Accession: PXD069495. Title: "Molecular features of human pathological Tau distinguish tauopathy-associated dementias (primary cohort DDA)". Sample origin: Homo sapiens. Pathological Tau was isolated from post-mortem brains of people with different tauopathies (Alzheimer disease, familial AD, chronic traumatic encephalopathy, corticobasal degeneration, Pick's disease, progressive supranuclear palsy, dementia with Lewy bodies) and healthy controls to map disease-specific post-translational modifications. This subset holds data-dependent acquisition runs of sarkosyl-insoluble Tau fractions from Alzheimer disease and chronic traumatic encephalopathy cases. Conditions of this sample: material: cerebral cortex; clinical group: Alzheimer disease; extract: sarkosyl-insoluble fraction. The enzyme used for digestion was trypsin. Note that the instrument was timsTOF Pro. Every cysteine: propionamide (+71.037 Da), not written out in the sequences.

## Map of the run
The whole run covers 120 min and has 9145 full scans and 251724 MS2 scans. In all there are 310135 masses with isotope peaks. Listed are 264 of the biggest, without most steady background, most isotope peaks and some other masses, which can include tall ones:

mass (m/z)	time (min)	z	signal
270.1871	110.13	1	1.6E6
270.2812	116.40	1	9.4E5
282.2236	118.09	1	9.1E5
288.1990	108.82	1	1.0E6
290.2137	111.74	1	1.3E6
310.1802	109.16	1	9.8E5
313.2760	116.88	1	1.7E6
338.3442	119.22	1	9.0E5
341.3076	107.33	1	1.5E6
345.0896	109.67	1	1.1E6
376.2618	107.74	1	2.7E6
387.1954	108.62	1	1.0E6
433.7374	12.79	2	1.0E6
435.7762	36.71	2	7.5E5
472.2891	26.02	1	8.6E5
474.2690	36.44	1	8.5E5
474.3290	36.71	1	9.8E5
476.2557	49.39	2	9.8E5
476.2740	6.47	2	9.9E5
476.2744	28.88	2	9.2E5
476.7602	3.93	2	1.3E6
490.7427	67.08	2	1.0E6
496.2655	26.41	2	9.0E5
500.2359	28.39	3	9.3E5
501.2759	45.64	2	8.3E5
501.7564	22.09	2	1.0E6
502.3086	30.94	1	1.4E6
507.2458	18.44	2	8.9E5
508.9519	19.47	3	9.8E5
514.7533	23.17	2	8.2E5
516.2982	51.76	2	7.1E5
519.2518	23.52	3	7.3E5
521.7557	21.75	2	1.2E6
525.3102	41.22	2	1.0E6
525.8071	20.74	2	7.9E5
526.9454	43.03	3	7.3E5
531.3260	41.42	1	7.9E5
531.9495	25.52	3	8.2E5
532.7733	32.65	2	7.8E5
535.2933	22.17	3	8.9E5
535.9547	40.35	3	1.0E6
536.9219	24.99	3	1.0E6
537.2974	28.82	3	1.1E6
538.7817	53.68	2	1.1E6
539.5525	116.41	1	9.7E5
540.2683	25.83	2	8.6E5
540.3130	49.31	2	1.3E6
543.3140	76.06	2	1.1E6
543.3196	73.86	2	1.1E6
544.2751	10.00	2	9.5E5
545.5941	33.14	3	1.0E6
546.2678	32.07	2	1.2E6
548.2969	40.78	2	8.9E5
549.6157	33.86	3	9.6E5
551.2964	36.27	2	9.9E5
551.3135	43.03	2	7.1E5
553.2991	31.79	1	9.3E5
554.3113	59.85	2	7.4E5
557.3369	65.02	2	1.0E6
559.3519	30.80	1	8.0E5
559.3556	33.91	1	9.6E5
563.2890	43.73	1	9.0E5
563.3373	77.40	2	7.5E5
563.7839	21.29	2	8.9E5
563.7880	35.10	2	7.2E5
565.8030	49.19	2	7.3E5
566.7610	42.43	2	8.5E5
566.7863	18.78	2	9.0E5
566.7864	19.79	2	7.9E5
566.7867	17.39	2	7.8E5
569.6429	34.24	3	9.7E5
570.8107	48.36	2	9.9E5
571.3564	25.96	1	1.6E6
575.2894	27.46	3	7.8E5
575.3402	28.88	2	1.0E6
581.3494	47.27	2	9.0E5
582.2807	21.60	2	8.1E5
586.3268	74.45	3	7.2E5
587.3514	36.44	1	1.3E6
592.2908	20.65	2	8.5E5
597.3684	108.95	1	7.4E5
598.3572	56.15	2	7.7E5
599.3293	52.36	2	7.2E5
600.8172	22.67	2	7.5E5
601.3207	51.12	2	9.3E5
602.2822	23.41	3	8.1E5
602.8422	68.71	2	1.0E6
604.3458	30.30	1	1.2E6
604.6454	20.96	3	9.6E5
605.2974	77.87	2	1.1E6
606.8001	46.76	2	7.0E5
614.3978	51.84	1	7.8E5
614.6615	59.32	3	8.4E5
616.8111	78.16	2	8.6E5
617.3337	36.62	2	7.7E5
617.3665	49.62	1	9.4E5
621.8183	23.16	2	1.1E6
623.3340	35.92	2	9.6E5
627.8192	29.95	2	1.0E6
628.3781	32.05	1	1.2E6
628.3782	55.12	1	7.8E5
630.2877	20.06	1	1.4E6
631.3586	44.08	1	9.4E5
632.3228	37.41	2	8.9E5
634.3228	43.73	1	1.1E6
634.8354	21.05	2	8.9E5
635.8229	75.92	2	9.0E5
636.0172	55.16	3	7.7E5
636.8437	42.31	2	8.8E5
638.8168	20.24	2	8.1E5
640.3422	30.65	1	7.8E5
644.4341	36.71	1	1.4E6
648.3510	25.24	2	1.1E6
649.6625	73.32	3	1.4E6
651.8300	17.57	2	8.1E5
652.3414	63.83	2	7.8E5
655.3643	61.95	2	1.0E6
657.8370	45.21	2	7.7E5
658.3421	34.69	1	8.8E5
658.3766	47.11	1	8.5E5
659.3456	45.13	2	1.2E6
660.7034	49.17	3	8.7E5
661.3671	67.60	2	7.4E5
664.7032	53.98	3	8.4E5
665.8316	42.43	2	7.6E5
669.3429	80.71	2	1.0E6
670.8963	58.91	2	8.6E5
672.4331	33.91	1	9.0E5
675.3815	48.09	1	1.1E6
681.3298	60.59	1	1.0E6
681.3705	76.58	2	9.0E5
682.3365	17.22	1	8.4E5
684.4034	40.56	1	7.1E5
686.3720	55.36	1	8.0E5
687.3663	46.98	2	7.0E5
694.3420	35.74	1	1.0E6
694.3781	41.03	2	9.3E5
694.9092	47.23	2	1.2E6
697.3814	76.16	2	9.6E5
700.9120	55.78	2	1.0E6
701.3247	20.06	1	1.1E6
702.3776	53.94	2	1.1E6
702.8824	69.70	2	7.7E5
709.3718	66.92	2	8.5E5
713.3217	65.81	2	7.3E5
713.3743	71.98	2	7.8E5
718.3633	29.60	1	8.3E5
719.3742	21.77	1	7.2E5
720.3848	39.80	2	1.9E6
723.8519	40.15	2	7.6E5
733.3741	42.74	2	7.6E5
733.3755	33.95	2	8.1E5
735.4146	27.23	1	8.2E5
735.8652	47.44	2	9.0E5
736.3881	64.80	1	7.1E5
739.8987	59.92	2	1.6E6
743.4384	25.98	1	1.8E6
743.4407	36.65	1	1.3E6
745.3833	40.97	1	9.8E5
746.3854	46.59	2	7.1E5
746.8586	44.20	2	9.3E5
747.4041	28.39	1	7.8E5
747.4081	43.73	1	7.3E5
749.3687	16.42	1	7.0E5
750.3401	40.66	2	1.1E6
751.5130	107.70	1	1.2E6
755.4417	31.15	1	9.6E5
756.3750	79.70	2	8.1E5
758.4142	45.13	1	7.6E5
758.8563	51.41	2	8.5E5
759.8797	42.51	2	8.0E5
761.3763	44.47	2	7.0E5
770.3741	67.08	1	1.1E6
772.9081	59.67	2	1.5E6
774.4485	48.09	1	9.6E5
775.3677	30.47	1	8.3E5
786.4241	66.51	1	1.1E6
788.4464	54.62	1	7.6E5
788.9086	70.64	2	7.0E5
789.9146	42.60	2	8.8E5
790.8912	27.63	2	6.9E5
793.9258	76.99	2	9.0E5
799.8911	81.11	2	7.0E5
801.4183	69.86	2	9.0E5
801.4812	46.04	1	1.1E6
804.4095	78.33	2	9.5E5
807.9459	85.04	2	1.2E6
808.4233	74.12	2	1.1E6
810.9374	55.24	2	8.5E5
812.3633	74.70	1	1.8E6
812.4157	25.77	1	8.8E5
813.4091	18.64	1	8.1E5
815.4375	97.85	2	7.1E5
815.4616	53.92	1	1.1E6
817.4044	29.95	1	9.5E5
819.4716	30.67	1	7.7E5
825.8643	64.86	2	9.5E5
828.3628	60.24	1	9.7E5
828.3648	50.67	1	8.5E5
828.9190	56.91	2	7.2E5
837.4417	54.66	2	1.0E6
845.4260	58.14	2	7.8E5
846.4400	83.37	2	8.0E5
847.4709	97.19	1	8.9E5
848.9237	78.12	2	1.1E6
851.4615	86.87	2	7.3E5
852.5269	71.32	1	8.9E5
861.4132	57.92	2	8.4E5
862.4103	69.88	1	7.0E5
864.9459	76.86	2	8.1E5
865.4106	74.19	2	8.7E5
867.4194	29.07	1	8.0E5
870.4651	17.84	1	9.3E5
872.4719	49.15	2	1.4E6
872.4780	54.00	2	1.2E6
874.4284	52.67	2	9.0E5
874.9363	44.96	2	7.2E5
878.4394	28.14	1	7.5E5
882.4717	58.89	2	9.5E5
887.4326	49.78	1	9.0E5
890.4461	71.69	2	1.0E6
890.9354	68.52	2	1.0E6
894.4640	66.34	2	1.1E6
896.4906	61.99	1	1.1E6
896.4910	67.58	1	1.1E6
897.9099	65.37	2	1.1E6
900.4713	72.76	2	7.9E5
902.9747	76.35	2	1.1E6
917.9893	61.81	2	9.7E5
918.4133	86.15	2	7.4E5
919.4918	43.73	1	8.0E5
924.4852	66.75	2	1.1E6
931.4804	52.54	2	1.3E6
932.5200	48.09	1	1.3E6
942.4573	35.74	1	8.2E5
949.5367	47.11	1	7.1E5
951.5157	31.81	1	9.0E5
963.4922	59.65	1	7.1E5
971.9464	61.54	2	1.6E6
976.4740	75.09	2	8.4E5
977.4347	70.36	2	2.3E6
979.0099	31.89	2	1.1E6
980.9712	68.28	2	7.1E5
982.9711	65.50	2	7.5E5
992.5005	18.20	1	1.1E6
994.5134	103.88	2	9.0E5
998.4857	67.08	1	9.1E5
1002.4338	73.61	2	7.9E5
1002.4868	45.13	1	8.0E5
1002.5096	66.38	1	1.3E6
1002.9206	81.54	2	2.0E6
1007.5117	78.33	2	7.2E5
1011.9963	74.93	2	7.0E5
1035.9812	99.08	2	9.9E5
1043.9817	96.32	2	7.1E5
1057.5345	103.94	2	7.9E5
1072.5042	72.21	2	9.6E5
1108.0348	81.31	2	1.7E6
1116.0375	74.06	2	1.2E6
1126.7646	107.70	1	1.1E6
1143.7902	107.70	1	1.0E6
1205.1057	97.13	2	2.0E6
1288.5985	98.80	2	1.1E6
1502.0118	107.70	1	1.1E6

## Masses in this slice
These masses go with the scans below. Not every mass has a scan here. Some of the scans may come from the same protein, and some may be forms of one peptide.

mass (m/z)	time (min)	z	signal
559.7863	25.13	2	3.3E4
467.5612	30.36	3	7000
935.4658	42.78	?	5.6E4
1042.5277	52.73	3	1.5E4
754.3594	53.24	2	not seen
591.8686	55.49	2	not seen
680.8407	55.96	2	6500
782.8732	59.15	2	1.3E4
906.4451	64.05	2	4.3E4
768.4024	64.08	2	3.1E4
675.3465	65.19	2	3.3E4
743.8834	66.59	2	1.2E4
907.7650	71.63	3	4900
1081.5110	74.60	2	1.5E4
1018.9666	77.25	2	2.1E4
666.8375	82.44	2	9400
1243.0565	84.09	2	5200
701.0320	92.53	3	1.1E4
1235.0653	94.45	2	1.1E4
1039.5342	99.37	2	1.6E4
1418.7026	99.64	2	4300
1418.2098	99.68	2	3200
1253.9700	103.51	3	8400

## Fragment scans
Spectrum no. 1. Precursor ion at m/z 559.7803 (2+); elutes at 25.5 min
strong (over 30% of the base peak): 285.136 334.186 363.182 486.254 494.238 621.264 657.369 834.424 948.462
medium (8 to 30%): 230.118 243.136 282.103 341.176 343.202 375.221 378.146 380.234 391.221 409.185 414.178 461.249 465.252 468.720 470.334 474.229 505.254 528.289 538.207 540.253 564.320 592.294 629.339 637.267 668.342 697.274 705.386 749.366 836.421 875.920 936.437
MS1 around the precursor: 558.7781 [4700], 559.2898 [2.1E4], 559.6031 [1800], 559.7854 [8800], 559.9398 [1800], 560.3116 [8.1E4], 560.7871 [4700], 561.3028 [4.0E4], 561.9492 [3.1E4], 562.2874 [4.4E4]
Leading candidate: FHELTQTDK (confident, 99%)
Protein: C-1-tetrahydrofolate synthase, cytoplasmic (MTHFD1, P11586)
Assignments:
y7+ 834.424
b2+ 285.136
b3+ 414.178
y5+ 592.294
y6+ 705.386

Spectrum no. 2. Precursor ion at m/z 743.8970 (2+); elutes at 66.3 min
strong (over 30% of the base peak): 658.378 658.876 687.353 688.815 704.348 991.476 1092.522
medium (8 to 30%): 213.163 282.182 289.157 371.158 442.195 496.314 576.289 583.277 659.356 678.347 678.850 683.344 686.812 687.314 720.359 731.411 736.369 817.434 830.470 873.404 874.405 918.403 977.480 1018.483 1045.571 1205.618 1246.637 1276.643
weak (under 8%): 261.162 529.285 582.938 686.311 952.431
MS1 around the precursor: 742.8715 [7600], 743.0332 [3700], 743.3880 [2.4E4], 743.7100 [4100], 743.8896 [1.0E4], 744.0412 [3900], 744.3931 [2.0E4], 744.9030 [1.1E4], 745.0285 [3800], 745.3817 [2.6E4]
Leading candidate: IPAITCIQSQWR (confident, 99%)
Protein: Ras GTPase-activating-like protein IQGAP1 (IQGAP1, P46940)
Assignments:
y11++ 687.353
y8+ 1092.522
y7+ 991.476
y5+ 704.348
y4+ 576.289
y6+ 817.434
y10+ 1276.643
y5-NH3+ 687.314
y9+ 1205.618
y11-NH3++ 678.850
b3+ 282.182
b5+ 496.314
y11-H2O++ 678.347

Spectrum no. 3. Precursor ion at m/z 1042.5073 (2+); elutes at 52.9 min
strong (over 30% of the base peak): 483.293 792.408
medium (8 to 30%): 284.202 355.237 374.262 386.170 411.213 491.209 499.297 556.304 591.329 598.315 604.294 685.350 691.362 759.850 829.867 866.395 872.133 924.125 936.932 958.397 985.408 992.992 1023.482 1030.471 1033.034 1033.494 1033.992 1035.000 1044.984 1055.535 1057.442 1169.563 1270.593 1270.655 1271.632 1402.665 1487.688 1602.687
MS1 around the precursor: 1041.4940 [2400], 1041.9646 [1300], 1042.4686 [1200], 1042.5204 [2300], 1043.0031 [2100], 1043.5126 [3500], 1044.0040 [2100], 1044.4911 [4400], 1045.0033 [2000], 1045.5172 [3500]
Leading candidate: LVAAQDSETDYVTTDNLTK (confident, 99%)
Protein: Reticulon-4 (RTN4, Q9NQC3)
Assignments:
y7+ 792.408
b5+ 483.293
y10+ 1169.563
b7+ 685.350
b10+ 1030.471
b4+ 355.237
y6+ 691.362
b3+ 284.202
b6+ 598.315
precursor-NH3++ 1033.992
AAQD internal 386.170
y11+ 1270.593
precursor-H2O++ 1033.494

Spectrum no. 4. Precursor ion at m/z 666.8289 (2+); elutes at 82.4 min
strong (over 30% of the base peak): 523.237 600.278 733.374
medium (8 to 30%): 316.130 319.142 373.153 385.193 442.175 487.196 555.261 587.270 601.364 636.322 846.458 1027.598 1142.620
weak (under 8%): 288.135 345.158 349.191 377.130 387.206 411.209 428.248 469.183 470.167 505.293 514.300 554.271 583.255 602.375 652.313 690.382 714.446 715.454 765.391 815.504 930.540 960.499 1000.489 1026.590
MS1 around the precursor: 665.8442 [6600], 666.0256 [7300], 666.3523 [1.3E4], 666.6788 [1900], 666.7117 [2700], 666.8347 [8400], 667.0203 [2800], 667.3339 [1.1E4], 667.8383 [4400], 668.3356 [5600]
Leading candidate: [Gln->pyro-Glu]-QGFGNLPICMAK (confident, 99%)
Protein: C-1-tetrahydrofolate synthase, cytoplasmic (MTHFD1, P11586) (or a close relative)
Assignments:
y6+ 733.374
b6+ 600.278
y4+ 523.237
y7+ 846.458
b5+ 487.196
b4+ 373.153
y5+ 636.322
PIC internal 385.193
b3+ 316.130
PICMA internal 587.270
FGN internal 319.142
a3+ 288.135
b5-NH3+ 470.167
y3+ 349.191
y9-NH3+ 1000.489
y8+ 960.499
CMA internal 377.130
b5-H2O+ 469.183
b6-NH3+ 583.255
a4+ 345.158

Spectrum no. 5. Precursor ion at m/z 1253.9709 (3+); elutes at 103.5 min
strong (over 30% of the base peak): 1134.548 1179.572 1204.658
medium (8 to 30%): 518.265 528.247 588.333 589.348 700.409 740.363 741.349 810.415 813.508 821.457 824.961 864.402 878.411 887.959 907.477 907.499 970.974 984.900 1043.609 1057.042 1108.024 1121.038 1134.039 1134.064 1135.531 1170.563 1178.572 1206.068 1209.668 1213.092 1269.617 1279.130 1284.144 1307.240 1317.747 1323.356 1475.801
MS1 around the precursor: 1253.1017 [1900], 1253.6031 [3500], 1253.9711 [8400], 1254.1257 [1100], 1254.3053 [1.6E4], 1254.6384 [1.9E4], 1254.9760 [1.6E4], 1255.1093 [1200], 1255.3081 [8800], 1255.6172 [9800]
Leading candidate: EQPGNTISAGQEDFPSVLLETAASLPSLSPLSAASFK (tentative, 60%); else other (tentative, 40%)
Protein: Reticulon-4 (RTN4, Q9NQC3), if the peptide is right
Assignments:
y12+ 1204.658
b7+ 740.363
y9+ 907.499
y13+ 1317.747
y15+ 1475.801

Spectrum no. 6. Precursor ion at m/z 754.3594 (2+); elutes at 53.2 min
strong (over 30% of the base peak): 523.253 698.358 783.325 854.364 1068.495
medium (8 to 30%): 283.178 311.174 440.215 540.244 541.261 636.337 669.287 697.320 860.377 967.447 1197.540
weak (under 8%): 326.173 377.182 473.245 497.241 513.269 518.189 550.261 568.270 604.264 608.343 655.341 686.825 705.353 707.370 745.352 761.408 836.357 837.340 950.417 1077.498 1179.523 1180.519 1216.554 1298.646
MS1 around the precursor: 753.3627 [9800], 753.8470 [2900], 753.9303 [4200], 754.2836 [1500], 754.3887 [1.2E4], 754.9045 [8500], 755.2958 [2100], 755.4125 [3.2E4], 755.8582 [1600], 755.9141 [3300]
Leading candidate: none found

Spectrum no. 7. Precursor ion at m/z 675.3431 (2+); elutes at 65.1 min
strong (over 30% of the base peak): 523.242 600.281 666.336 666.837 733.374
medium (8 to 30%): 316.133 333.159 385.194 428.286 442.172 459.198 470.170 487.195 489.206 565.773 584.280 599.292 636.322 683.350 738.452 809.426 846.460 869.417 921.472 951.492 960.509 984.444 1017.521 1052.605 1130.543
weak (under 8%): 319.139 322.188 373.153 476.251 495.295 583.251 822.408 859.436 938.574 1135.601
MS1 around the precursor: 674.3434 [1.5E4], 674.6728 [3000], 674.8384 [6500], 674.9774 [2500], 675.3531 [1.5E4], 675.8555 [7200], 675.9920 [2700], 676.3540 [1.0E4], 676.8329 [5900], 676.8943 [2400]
Compared with scan 4, the neutral mass is about 17.03 Da heavier. Recurring here: that scan's y4+, y5+, y6+, y7+ and y8+. Shifted by that mass: scan 4's b3+ to 333.159.
Leading candidate: QGFGNLPICMAK (confident, 99%)
Protein: C-1-tetrahydrofolate synthase, cytoplasmic (MTHFD1, P11586) (or a close relative)
Assignments:
y6+ 733.374
y4+ 523.242
precursor-NH3++ 666.837
b6-NH3+ 600.281
precursor-H2O++ 666.336
b5-NH3+ 487.195
b9-NH3+ 984.444
y9+ 1017.521
y7+ 846.460
y8+ 960.509
b3-NH3+ 316.133
PIC internal 385.194
y5+ 636.322
b6-H2O+ 599.292
b3+ 333.159
b8-H2O+ 809.426
FGN internal 319.139
b4-NH3+ 373.153

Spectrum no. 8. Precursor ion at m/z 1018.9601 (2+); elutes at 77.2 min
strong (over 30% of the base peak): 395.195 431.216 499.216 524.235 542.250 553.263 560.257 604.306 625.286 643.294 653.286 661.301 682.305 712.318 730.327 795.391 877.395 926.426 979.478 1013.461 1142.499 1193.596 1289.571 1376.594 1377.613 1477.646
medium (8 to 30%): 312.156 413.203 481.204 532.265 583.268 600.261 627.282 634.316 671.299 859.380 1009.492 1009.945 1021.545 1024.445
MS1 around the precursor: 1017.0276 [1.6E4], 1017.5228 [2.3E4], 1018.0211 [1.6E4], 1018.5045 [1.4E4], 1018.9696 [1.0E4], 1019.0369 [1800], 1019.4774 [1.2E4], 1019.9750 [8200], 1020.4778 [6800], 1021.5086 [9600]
Leading candidate: ESLTETSFESMIEYENK (confident, 99%)
Protein: Reticulon-4 (RTN4, Q9NQC3)
Assignments:
y5+ 682.305
y4+ 553.263
y6+ 795.391
y8+ 1013.461
y9+ 1142.499
b5-H2O+ 542.250
y10+ 1289.571
y11+ 1376.594
y7+ 926.426
y12+ 1477.646
b5+ 560.257
b6-H2O+ 643.294
b7-H2O+ 730.327
b8-H2O+ 877.395
b6+ 661.301
b4+ 431.216
b9+ 1024.445
b3-H2O+ 312.156
precursor-H2O++ 1009.945
b4-H2O+ 413.203

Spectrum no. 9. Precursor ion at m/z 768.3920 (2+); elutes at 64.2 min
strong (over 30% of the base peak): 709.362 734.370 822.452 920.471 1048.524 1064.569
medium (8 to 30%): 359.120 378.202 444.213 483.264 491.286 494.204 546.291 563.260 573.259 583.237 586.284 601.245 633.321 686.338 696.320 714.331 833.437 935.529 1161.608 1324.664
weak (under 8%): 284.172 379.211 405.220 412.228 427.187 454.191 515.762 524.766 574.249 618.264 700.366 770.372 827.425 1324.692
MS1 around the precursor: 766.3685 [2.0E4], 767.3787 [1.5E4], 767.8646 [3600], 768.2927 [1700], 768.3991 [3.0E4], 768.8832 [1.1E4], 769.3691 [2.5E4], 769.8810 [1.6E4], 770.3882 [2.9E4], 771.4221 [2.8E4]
Leading candidate: GADDIELLPEAQHK (confident, 99%)
Protein: C-1-tetrahydrofolate synthase, cytoplasmic (MTHFD1, P11586)
Assignments:
y6+ 709.362
y7+ 822.452
y9+ 1064.569
b4+ 359.120
b7+ 714.331
b6+ 601.245
y8+ 935.529
b6-H2O+ 583.237
b13-H2O++ 686.338
y4+ 483.264
PEAQH internal 563.260
b7-H2O+ 696.320
y2+ 284.172
b8+ 827.425
b5-H2O+ 454.191
y3+ 412.228

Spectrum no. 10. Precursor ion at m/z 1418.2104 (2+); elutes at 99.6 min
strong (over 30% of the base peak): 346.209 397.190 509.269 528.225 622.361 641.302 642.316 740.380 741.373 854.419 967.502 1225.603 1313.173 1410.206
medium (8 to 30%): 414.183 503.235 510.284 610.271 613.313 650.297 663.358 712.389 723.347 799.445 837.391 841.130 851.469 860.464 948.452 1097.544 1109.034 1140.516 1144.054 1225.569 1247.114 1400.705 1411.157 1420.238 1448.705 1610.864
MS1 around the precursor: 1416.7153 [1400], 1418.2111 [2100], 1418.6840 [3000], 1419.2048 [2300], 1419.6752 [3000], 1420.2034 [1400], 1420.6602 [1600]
Leading candidate: NPNAMLVNLEEPLASTYQDILYQAK (fairly confident, 90%)
Protein: Ras GTPase-activating-like protein IQGAP1 (IQGAP1, P46940)
Assignments:
b7+ 740.380
b6+ 641.302
b9+ 967.502
y5+ 622.361
y4+ 509.269
b5+ 528.225
b8+ 854.419
y3+ 346.209
b11+ 1225.603
b4+ 397.190
a6+ 613.313
y12+ 1400.705
y14+ 1610.864
y22-NH3++ 1247.114
b7-NH3+ 723.347
PNAM internal 414.183
b8-NH3+ 837.391

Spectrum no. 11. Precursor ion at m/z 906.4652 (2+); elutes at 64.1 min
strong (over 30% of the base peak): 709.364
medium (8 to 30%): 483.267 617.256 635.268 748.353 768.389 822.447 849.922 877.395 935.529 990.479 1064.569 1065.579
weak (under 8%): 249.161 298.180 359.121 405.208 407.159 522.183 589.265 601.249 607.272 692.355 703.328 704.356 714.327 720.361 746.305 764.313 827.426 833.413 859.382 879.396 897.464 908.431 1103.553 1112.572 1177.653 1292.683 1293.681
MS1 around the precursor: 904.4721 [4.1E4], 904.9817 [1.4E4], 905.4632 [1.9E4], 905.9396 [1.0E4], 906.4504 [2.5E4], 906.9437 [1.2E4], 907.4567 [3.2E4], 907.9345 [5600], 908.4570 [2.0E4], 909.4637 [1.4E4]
Against scan 9, the neutral mass is about 276.15 Da heavier. Recurring here: that scan's y4+, y6+, y7+, y8+ and y9+. Shifted by that mass: that scan's b4+ to 635.268 (b6+ here), b6+ to 877.395 (b8+ here), b7+ to 990.479 (b9+ here), b8+ to 1103.553 (b10+ here).
Leading candidate: IYGADDIELLPEAQHK (confident, 99%)
Protein: C-1-tetrahydrofolate synthase, cytoplasmic (MTHFD1, P11586)
Assignments:
y6+ 709.364
y9+ 13C 1065.579
b6+ 635.268
y7+ 822.447
b9+ 990.479
y9+ 1064.569
y14++ 768.389
b8+ 877.395
y8+ 935.529
b6-H2O+ 617.256
y4+ 483.267
b7+ 748.353
y15++ 849.922
y12++ 704.356
b10+ 1103.553
precursor-H2O++ 897.464
y10+ 1177.653
a6+ 607.272
y11+ 13C 1293.681
YGAD internal 407.159
GADD internal 359.121
y11+ 1292.683
a7+ 720.361
b8-H2O+ 859.382
b4+ 405.208
a2+ 249.161
b15++ 833.413

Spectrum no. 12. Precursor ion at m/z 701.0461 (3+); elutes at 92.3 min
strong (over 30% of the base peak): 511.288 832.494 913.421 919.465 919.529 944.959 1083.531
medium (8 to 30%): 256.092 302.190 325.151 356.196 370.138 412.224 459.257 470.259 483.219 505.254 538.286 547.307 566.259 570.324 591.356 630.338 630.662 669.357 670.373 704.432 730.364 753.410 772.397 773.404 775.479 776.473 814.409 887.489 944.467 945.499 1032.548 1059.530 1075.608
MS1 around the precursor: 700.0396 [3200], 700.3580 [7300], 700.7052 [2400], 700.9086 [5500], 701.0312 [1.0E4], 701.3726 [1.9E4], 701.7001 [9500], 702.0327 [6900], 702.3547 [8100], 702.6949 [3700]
Leading candidate: KGEPVSAEDLGVSGALTVLMK (confident, 99%)
Protein: C-1-tetrahydrofolate synthase, cytoplasmic (MTHFD1, P11586)
Assignments:
y9+ 919.529
y8+ 832.494
b9+ 913.421
b11+ 1083.531
b5+ 511.288
y6+ 704.432
y11+ 1075.608
y7+ 775.479
b7+ 669.357
y5+ 591.356
b4+ 412.224
b10-NH3++ 505.254

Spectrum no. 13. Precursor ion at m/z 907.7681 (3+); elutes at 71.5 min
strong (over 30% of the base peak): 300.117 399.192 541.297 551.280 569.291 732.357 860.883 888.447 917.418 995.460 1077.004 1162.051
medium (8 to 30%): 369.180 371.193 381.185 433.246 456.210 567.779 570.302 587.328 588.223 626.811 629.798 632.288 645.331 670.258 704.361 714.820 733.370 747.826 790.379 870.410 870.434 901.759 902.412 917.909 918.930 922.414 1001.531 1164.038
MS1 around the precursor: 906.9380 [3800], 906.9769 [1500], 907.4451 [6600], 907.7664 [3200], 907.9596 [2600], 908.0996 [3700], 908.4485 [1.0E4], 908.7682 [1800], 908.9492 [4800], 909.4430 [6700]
Leading candidate: SPDVGLYGVIPECGETYHSDLAEAK (confident, 99%)
Protein: Ras GTPase-activating-like protein IQGAP1 (IQGAP1, P46940)
Assignments:
b7+ 732.357
b6+ 569.291
y19++ 1077.004
y15++ 860.883
y18++ 995.460
y21++ 1162.051
y16++ 917.418
b9+ 888.447
b4+ 399.192
b3+ 300.117
b6-H2O+ 551.280
a6+ 541.297
b5+ 456.210
a7+ 704.361
y7+ 733.370
b10+ 1001.531
a4+ 371.193
y8+ 870.434
PDVG internal 369.180
precursor-H2O+++ 901.759
y13++ 747.826
y11++ 632.288
y10++ 567.779
VGLY internal 433.246

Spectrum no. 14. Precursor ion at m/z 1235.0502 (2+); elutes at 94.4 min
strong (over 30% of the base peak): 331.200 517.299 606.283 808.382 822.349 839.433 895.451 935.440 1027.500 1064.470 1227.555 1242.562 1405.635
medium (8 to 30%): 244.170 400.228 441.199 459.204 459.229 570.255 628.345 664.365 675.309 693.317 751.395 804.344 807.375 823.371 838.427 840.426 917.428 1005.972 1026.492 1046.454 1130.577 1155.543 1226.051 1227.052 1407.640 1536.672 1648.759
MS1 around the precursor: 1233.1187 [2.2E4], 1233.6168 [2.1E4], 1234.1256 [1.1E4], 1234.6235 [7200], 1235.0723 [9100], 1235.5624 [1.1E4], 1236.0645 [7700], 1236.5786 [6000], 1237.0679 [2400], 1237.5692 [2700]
Leading candidate: DLTEFSELEYSEMGSSFSVSPK (confident, 99%)
Protein: Reticulon-4 (RTN4, Q9NQC3)
Assignments:
y3+ 331.200
y9+ 895.451
b10+ 1227.555
b8+ 935.440
y5+ 517.299
b5+ 606.283
b9+ 1064.470
y12+ 1242.562
b7+ 822.349
y13+ 1405.635
b7-H2O+ 804.344
y8+ 838.427
y11+ 1155.543
b8-H2O+ 917.428
y7+ 751.395
precursor-H2O++ 1226.051
b4-H2O+ 441.199
y2+ 244.170
b6-H2O+ 675.309
y10+ 1026.492
b6+ 693.317
b4+ 459.204
y6+ 664.365
y18++ 1005.972
b9-H2O+ 1046.454

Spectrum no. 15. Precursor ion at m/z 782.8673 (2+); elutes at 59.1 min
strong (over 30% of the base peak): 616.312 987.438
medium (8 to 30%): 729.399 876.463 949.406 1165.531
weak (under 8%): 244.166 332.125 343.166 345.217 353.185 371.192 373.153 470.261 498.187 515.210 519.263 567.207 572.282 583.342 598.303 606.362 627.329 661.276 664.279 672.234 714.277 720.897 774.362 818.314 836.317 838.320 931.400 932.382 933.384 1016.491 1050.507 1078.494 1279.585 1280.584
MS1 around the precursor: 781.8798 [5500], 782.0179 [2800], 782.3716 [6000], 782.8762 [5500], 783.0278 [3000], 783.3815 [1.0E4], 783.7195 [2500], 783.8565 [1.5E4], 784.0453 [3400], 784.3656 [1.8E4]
Leading candidate: GDLNDCFIPCTPK (confident, 99%)
Protein: C-1-tetrahydrofolate synthase, cytoplasmic (MTHFD1, P11586)
Assignments:
y5+ 616.312
y6+ 729.399
y7+ 876.463
y9+ 1165.531
b8+ 949.406
y8+ 1050.507
PCT internal 373.153
b8-H2O+ 931.400
b7+ 836.317
y4+ 519.263
b6-NH3+ 672.234
y3+ 345.217
b5-NH3+ 498.187
y5-H2O+ 598.303
b8-NH3+ 13C 933.384
b8-NH3+ 932.382
b7-H2O+ 818.314
precursor-NH3++ 774.362
y10+ 13C 1280.584
y10+ 1279.585
y2+ 244.166
b5+ 515.210

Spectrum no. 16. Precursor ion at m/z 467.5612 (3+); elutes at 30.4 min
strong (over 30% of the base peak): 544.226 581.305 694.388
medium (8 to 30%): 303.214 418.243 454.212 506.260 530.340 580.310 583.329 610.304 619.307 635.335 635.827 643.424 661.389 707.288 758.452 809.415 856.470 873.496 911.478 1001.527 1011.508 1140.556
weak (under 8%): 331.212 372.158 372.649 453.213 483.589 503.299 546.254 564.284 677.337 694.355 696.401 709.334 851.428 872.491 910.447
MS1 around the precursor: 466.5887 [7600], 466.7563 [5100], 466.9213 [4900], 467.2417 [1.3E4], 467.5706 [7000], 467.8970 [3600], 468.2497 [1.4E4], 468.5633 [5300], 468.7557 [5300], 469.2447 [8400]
Leading candidate: YPETTDIYDRK (confident, 99%)
Protein: Ras GTPase-activating-like protein IQGAP1 (IQGAP1, P46940)
Assignments:
y4+ 581.305
PETTD internal 544.226
y5+ 694.388
y8+ 1011.508
y3+ 418.243
y2+ 303.214
y8++ 506.260
y6+ 809.415
y10++ 619.307
y9+ 1140.556
y10-H2O++ 610.304
b6+ 707.288
b3-H2O+ 372.158
y4-NH3+ 564.284

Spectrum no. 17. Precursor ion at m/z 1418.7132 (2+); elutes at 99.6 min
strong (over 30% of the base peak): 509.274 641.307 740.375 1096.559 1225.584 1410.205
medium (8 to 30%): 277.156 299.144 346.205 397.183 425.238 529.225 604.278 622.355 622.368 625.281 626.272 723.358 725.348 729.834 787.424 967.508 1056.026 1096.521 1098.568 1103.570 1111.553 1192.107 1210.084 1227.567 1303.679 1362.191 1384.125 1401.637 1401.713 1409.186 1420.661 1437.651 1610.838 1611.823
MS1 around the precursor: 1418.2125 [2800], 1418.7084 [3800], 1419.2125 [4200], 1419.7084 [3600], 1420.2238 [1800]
Leading candidate: NPNAMLVNLEEPLASTYQDILYQAK at M+1 (tentative, 55%); else NPNAMLVNLEEPLASTYQ[Deamidated]DILYQAK (doubtful, 25%); else other (doubtful, 20%)
Protein: Ras GTPase-activating-like protein IQGAP1 (IQGAP1, P46940)
Assignments (top candidate):
b7+ 740.375
y4+ 509.274
b6+ 641.307
b11+ 1225.584
b4+ 397.183
y5+ 622.355
b9+ 967.508
LY internal 277.156
y14+ 1610.838
y3+ 346.205

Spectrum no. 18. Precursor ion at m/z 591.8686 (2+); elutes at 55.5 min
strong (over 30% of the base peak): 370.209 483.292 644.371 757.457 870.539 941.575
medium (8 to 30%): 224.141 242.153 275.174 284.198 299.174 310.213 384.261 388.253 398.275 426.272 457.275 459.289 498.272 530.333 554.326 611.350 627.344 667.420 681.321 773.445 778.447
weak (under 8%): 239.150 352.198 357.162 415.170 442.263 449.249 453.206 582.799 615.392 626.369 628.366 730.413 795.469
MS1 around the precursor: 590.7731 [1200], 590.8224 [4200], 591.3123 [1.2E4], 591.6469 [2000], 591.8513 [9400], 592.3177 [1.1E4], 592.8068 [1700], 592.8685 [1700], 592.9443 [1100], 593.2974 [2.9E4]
Leading candidate: AAVALINAAIQK (confident, 99%)
Protein: Ras GTPase-activating-like protein IQGAP1 (IQGAP1, P46940)
Assignments:
y6+ 644.371
y9+ 941.575
y7+ 757.457
y8+ 870.539
INAA internal 370.209
y3+ 388.253
b5+ 426.272
b3+ 242.153
y2+ 275.174
y5+ 530.333
y4+ 459.289
y6-NH3+ 627.344
b9-NH3+ 778.447
a5+ 398.275
b3-H2O+ 224.141
VAL internal 284.198
y4-NH3+ 442.263
b9+ 795.469

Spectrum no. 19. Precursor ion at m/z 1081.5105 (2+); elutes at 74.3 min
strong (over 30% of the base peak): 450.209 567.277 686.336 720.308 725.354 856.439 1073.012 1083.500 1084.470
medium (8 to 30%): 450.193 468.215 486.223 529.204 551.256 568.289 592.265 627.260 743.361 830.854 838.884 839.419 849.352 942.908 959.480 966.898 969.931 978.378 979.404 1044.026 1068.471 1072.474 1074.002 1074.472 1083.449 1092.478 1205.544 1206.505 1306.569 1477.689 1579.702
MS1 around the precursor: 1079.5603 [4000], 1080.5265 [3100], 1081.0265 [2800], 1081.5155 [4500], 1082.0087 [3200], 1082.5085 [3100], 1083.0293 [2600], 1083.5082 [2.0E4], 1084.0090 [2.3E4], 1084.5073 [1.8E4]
Leading candidate: [Gln->pyro-Glu]-QLSSSVTGLTNIEEENCQR (fairly confident, 90%)
Protein: Ras GTPase-activating-like protein IQGAP1 (IQGAP1, P46940)
Assignments:
b7+ 686.336
b9+ 856.439
b6-H2O+ 567.277
precursor-NH3++ 1073.012
y5+ 720.308
b8-H2O+ 725.354
y10+ 1306.569
y7+ 978.378
y9+ 1205.544
y8-NH3+ 1074.472
b9-NH3+ 839.419
b5+ 486.223
y6+ 849.352
b8+ 743.361
y14++ 838.884
b5-H2O+ 468.215

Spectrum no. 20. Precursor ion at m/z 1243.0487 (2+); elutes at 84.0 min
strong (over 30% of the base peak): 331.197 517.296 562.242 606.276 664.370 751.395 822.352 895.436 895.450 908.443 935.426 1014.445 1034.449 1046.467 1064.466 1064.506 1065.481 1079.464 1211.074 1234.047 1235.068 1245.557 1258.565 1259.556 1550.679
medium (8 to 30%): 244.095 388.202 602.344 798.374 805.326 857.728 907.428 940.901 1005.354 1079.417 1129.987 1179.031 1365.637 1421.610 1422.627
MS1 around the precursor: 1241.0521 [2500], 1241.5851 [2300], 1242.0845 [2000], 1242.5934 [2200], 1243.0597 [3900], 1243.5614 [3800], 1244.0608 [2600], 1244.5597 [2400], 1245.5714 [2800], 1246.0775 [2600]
Against scan 14, the neutral mass is about 16.00 Da heavier. Shared peaks include scan 14's b7+, b8+, b9+, y3+, y5+, y6+, y7+ and y9+. Shifted by that mass: that scan's y12+ to 1258.565, y13+ to 1421.610.
Leading candidate: DLTEFSELEYSEM[Oxidation]GSSFSVSPK (fairly confident, 90%)
Protein: Reticulon-4 (RTN4, Q9NQC3)
Assignments:
b5+ 606.276
y3+ 331.197
b8+ 935.426
b7+ 822.352
b9-H2O+ 1046.467
y7+ 751.395
b9+ 1064.466
y12+ 1258.565
y6+ 664.370
precursor-H2O++ 1234.047
y9+ 895.450
y5+ 517.296
y14+ 1550.679
y13+ 1421.610

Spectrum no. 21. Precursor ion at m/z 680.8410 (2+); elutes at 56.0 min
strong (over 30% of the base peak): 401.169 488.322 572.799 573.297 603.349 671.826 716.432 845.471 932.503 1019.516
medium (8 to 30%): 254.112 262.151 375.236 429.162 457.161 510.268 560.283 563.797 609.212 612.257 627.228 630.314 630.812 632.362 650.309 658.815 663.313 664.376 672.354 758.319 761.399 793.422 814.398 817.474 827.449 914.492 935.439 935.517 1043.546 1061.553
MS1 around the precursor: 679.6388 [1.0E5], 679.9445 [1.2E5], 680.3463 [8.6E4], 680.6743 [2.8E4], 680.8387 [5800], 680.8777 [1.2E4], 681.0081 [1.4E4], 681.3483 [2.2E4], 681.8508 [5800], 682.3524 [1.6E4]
Leading candidate: TDT[Dehydrated]ESELDLISR (leaning, 65%); else TD[Dehydrated]TESELDLISR (doubtful, 10%); else T[Dehydrated]DTESELDLISR (doubtful, 10%); else TDTE[Dehydrated]SELDLISR (doubtful, 5%)
Protein: C-1-tetrahydrofolate synthase, cytoplasmic (MTHFD1, P11586)
Assignments (top candidate):
y8+ 932.503
y6+ 716.432
y5+ 603.349
y10++ 13C 573.297
y10++ 572.799
y4+ 488.322
y7+ 845.471
precursor-H2O++ 671.826
a4+ 401.169
y8-H2O+ 914.492
y9+ 1061.553
y11++ 630.314
b6-H2O+ 627.228
b4+ 429.162
y3+ 375.236
y9-H2O+ 1043.546
y10-H2O++ 563.797
b7+ 758.319
y2+ 262.151
y7-H2O+ 827.449

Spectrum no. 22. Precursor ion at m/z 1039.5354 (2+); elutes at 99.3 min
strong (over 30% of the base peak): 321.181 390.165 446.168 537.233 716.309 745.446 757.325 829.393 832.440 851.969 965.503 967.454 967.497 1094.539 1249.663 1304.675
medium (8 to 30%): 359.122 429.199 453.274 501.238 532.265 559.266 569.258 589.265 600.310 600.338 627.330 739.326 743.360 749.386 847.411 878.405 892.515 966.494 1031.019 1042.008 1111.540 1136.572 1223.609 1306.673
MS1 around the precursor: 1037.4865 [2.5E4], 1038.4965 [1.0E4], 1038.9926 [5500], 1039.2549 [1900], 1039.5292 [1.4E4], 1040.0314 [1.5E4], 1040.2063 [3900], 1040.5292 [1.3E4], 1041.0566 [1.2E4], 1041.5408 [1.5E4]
Leading candidate: SDSSPIEIIDEFPTLISSK (fairly confident, 90%)
Protein: Reticulon-4 (RTN4, Q9NQC3)
Assignments:
y3+ 321.181
y7+ 745.446
y11+ 1249.663
b8+ 829.393
b7+ 716.309
y8+ 892.515
precursor-NH3++ 1031.019
y10+ 1136.572
b4-H2O+ 359.122
b6-H2O+ 569.258

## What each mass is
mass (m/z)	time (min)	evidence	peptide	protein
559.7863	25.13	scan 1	FHELTQTDK	MTHFD1
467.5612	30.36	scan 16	YPETTDIYDRK	IQGAP1
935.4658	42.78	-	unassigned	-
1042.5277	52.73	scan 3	LVAAQDSETDYVTTDNLTK	RTN4
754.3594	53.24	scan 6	unassigned	-
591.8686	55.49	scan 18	AAVALINAAIQK	IQGAP1
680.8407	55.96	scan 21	TDT[Dehydrated]ESELDLISR (site uncertain)	MTHFD1
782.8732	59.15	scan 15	GDLNDCFIPCTPK	MTHFD1
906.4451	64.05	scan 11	IYGADDIELLPEAQHK	MTHFD1
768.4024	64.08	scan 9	GADDIELLPEAQHK	MTHFD1
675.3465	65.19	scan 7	QGFGNLPICMAK	MTHFD1 (or a close relative)
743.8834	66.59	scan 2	IPAITCIQSQWR	IQGAP1
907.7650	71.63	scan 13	SPDVGLYGVIPECGETYHSDLAEAK	IQGAP1
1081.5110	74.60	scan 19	[Gln->pyro-Glu]-QLSSSVTGLTNIEEENCQR	IQGAP1
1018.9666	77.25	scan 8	ESLTETSFESMIEYENK	RTN4
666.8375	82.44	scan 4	[Gln->pyro-Glu]-QGFGNLPICMAK	MTHFD1 (or a close relative)
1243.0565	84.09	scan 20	DLTEFSELEYSEM[Oxidation]GSSFSVSPK	RTN4
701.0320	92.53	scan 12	KGEPVSAEDLGVSGALTVLMK	MTHFD1
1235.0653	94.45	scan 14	DLTEFSELEYSEMGSSFSVSPK	RTN4
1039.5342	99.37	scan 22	SDSSPIEIIDEFPTLISSK	RTN4
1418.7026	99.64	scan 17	NPNAMLVNLEEPLASTYQDILYQAK at M+1 (uncertain)	IQGAP1
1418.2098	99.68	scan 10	NPNAMLVNLEEPLASTYQDILYQAK	IQGAP1
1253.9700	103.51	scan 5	EQPGNTISAGQEDFPSVLLETAASLPSLSPLSAASFK (uncertain)	RTN4, if the peptide is right

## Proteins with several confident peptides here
- Scans 1, 4, 7, 9, 11, 12, 15 and 21: 7 peptides of C-1-tetrahydrofolate synthase, cytoplasmic (MTHFD1, P11586). These scans cover residues 138-150, 465-473, 596-616, 761-772, 833-848 and 855-866 of its 935 residues. 1 of the peptides could also come from a close relative.
- Scans 2, 10, 13, 16, 17, 18 and 19: 6 peptides of Ras GTPase-activating-like protein IQGAP1 (IQGAP1, P46940). These scans cover residues 133-143, 242-266, 390-401, 478-496, 648-672 and 776-787 of its 1657 residues.
- Scans 3, 8, 14, 20 and 22: 4 peptides of Reticulon-4 (RTN4, Q9NQC3). These scans cover residues 288-309, 519-537, 769-785 and 860-878 of its 1192 residues. Scan 5 may belong here too.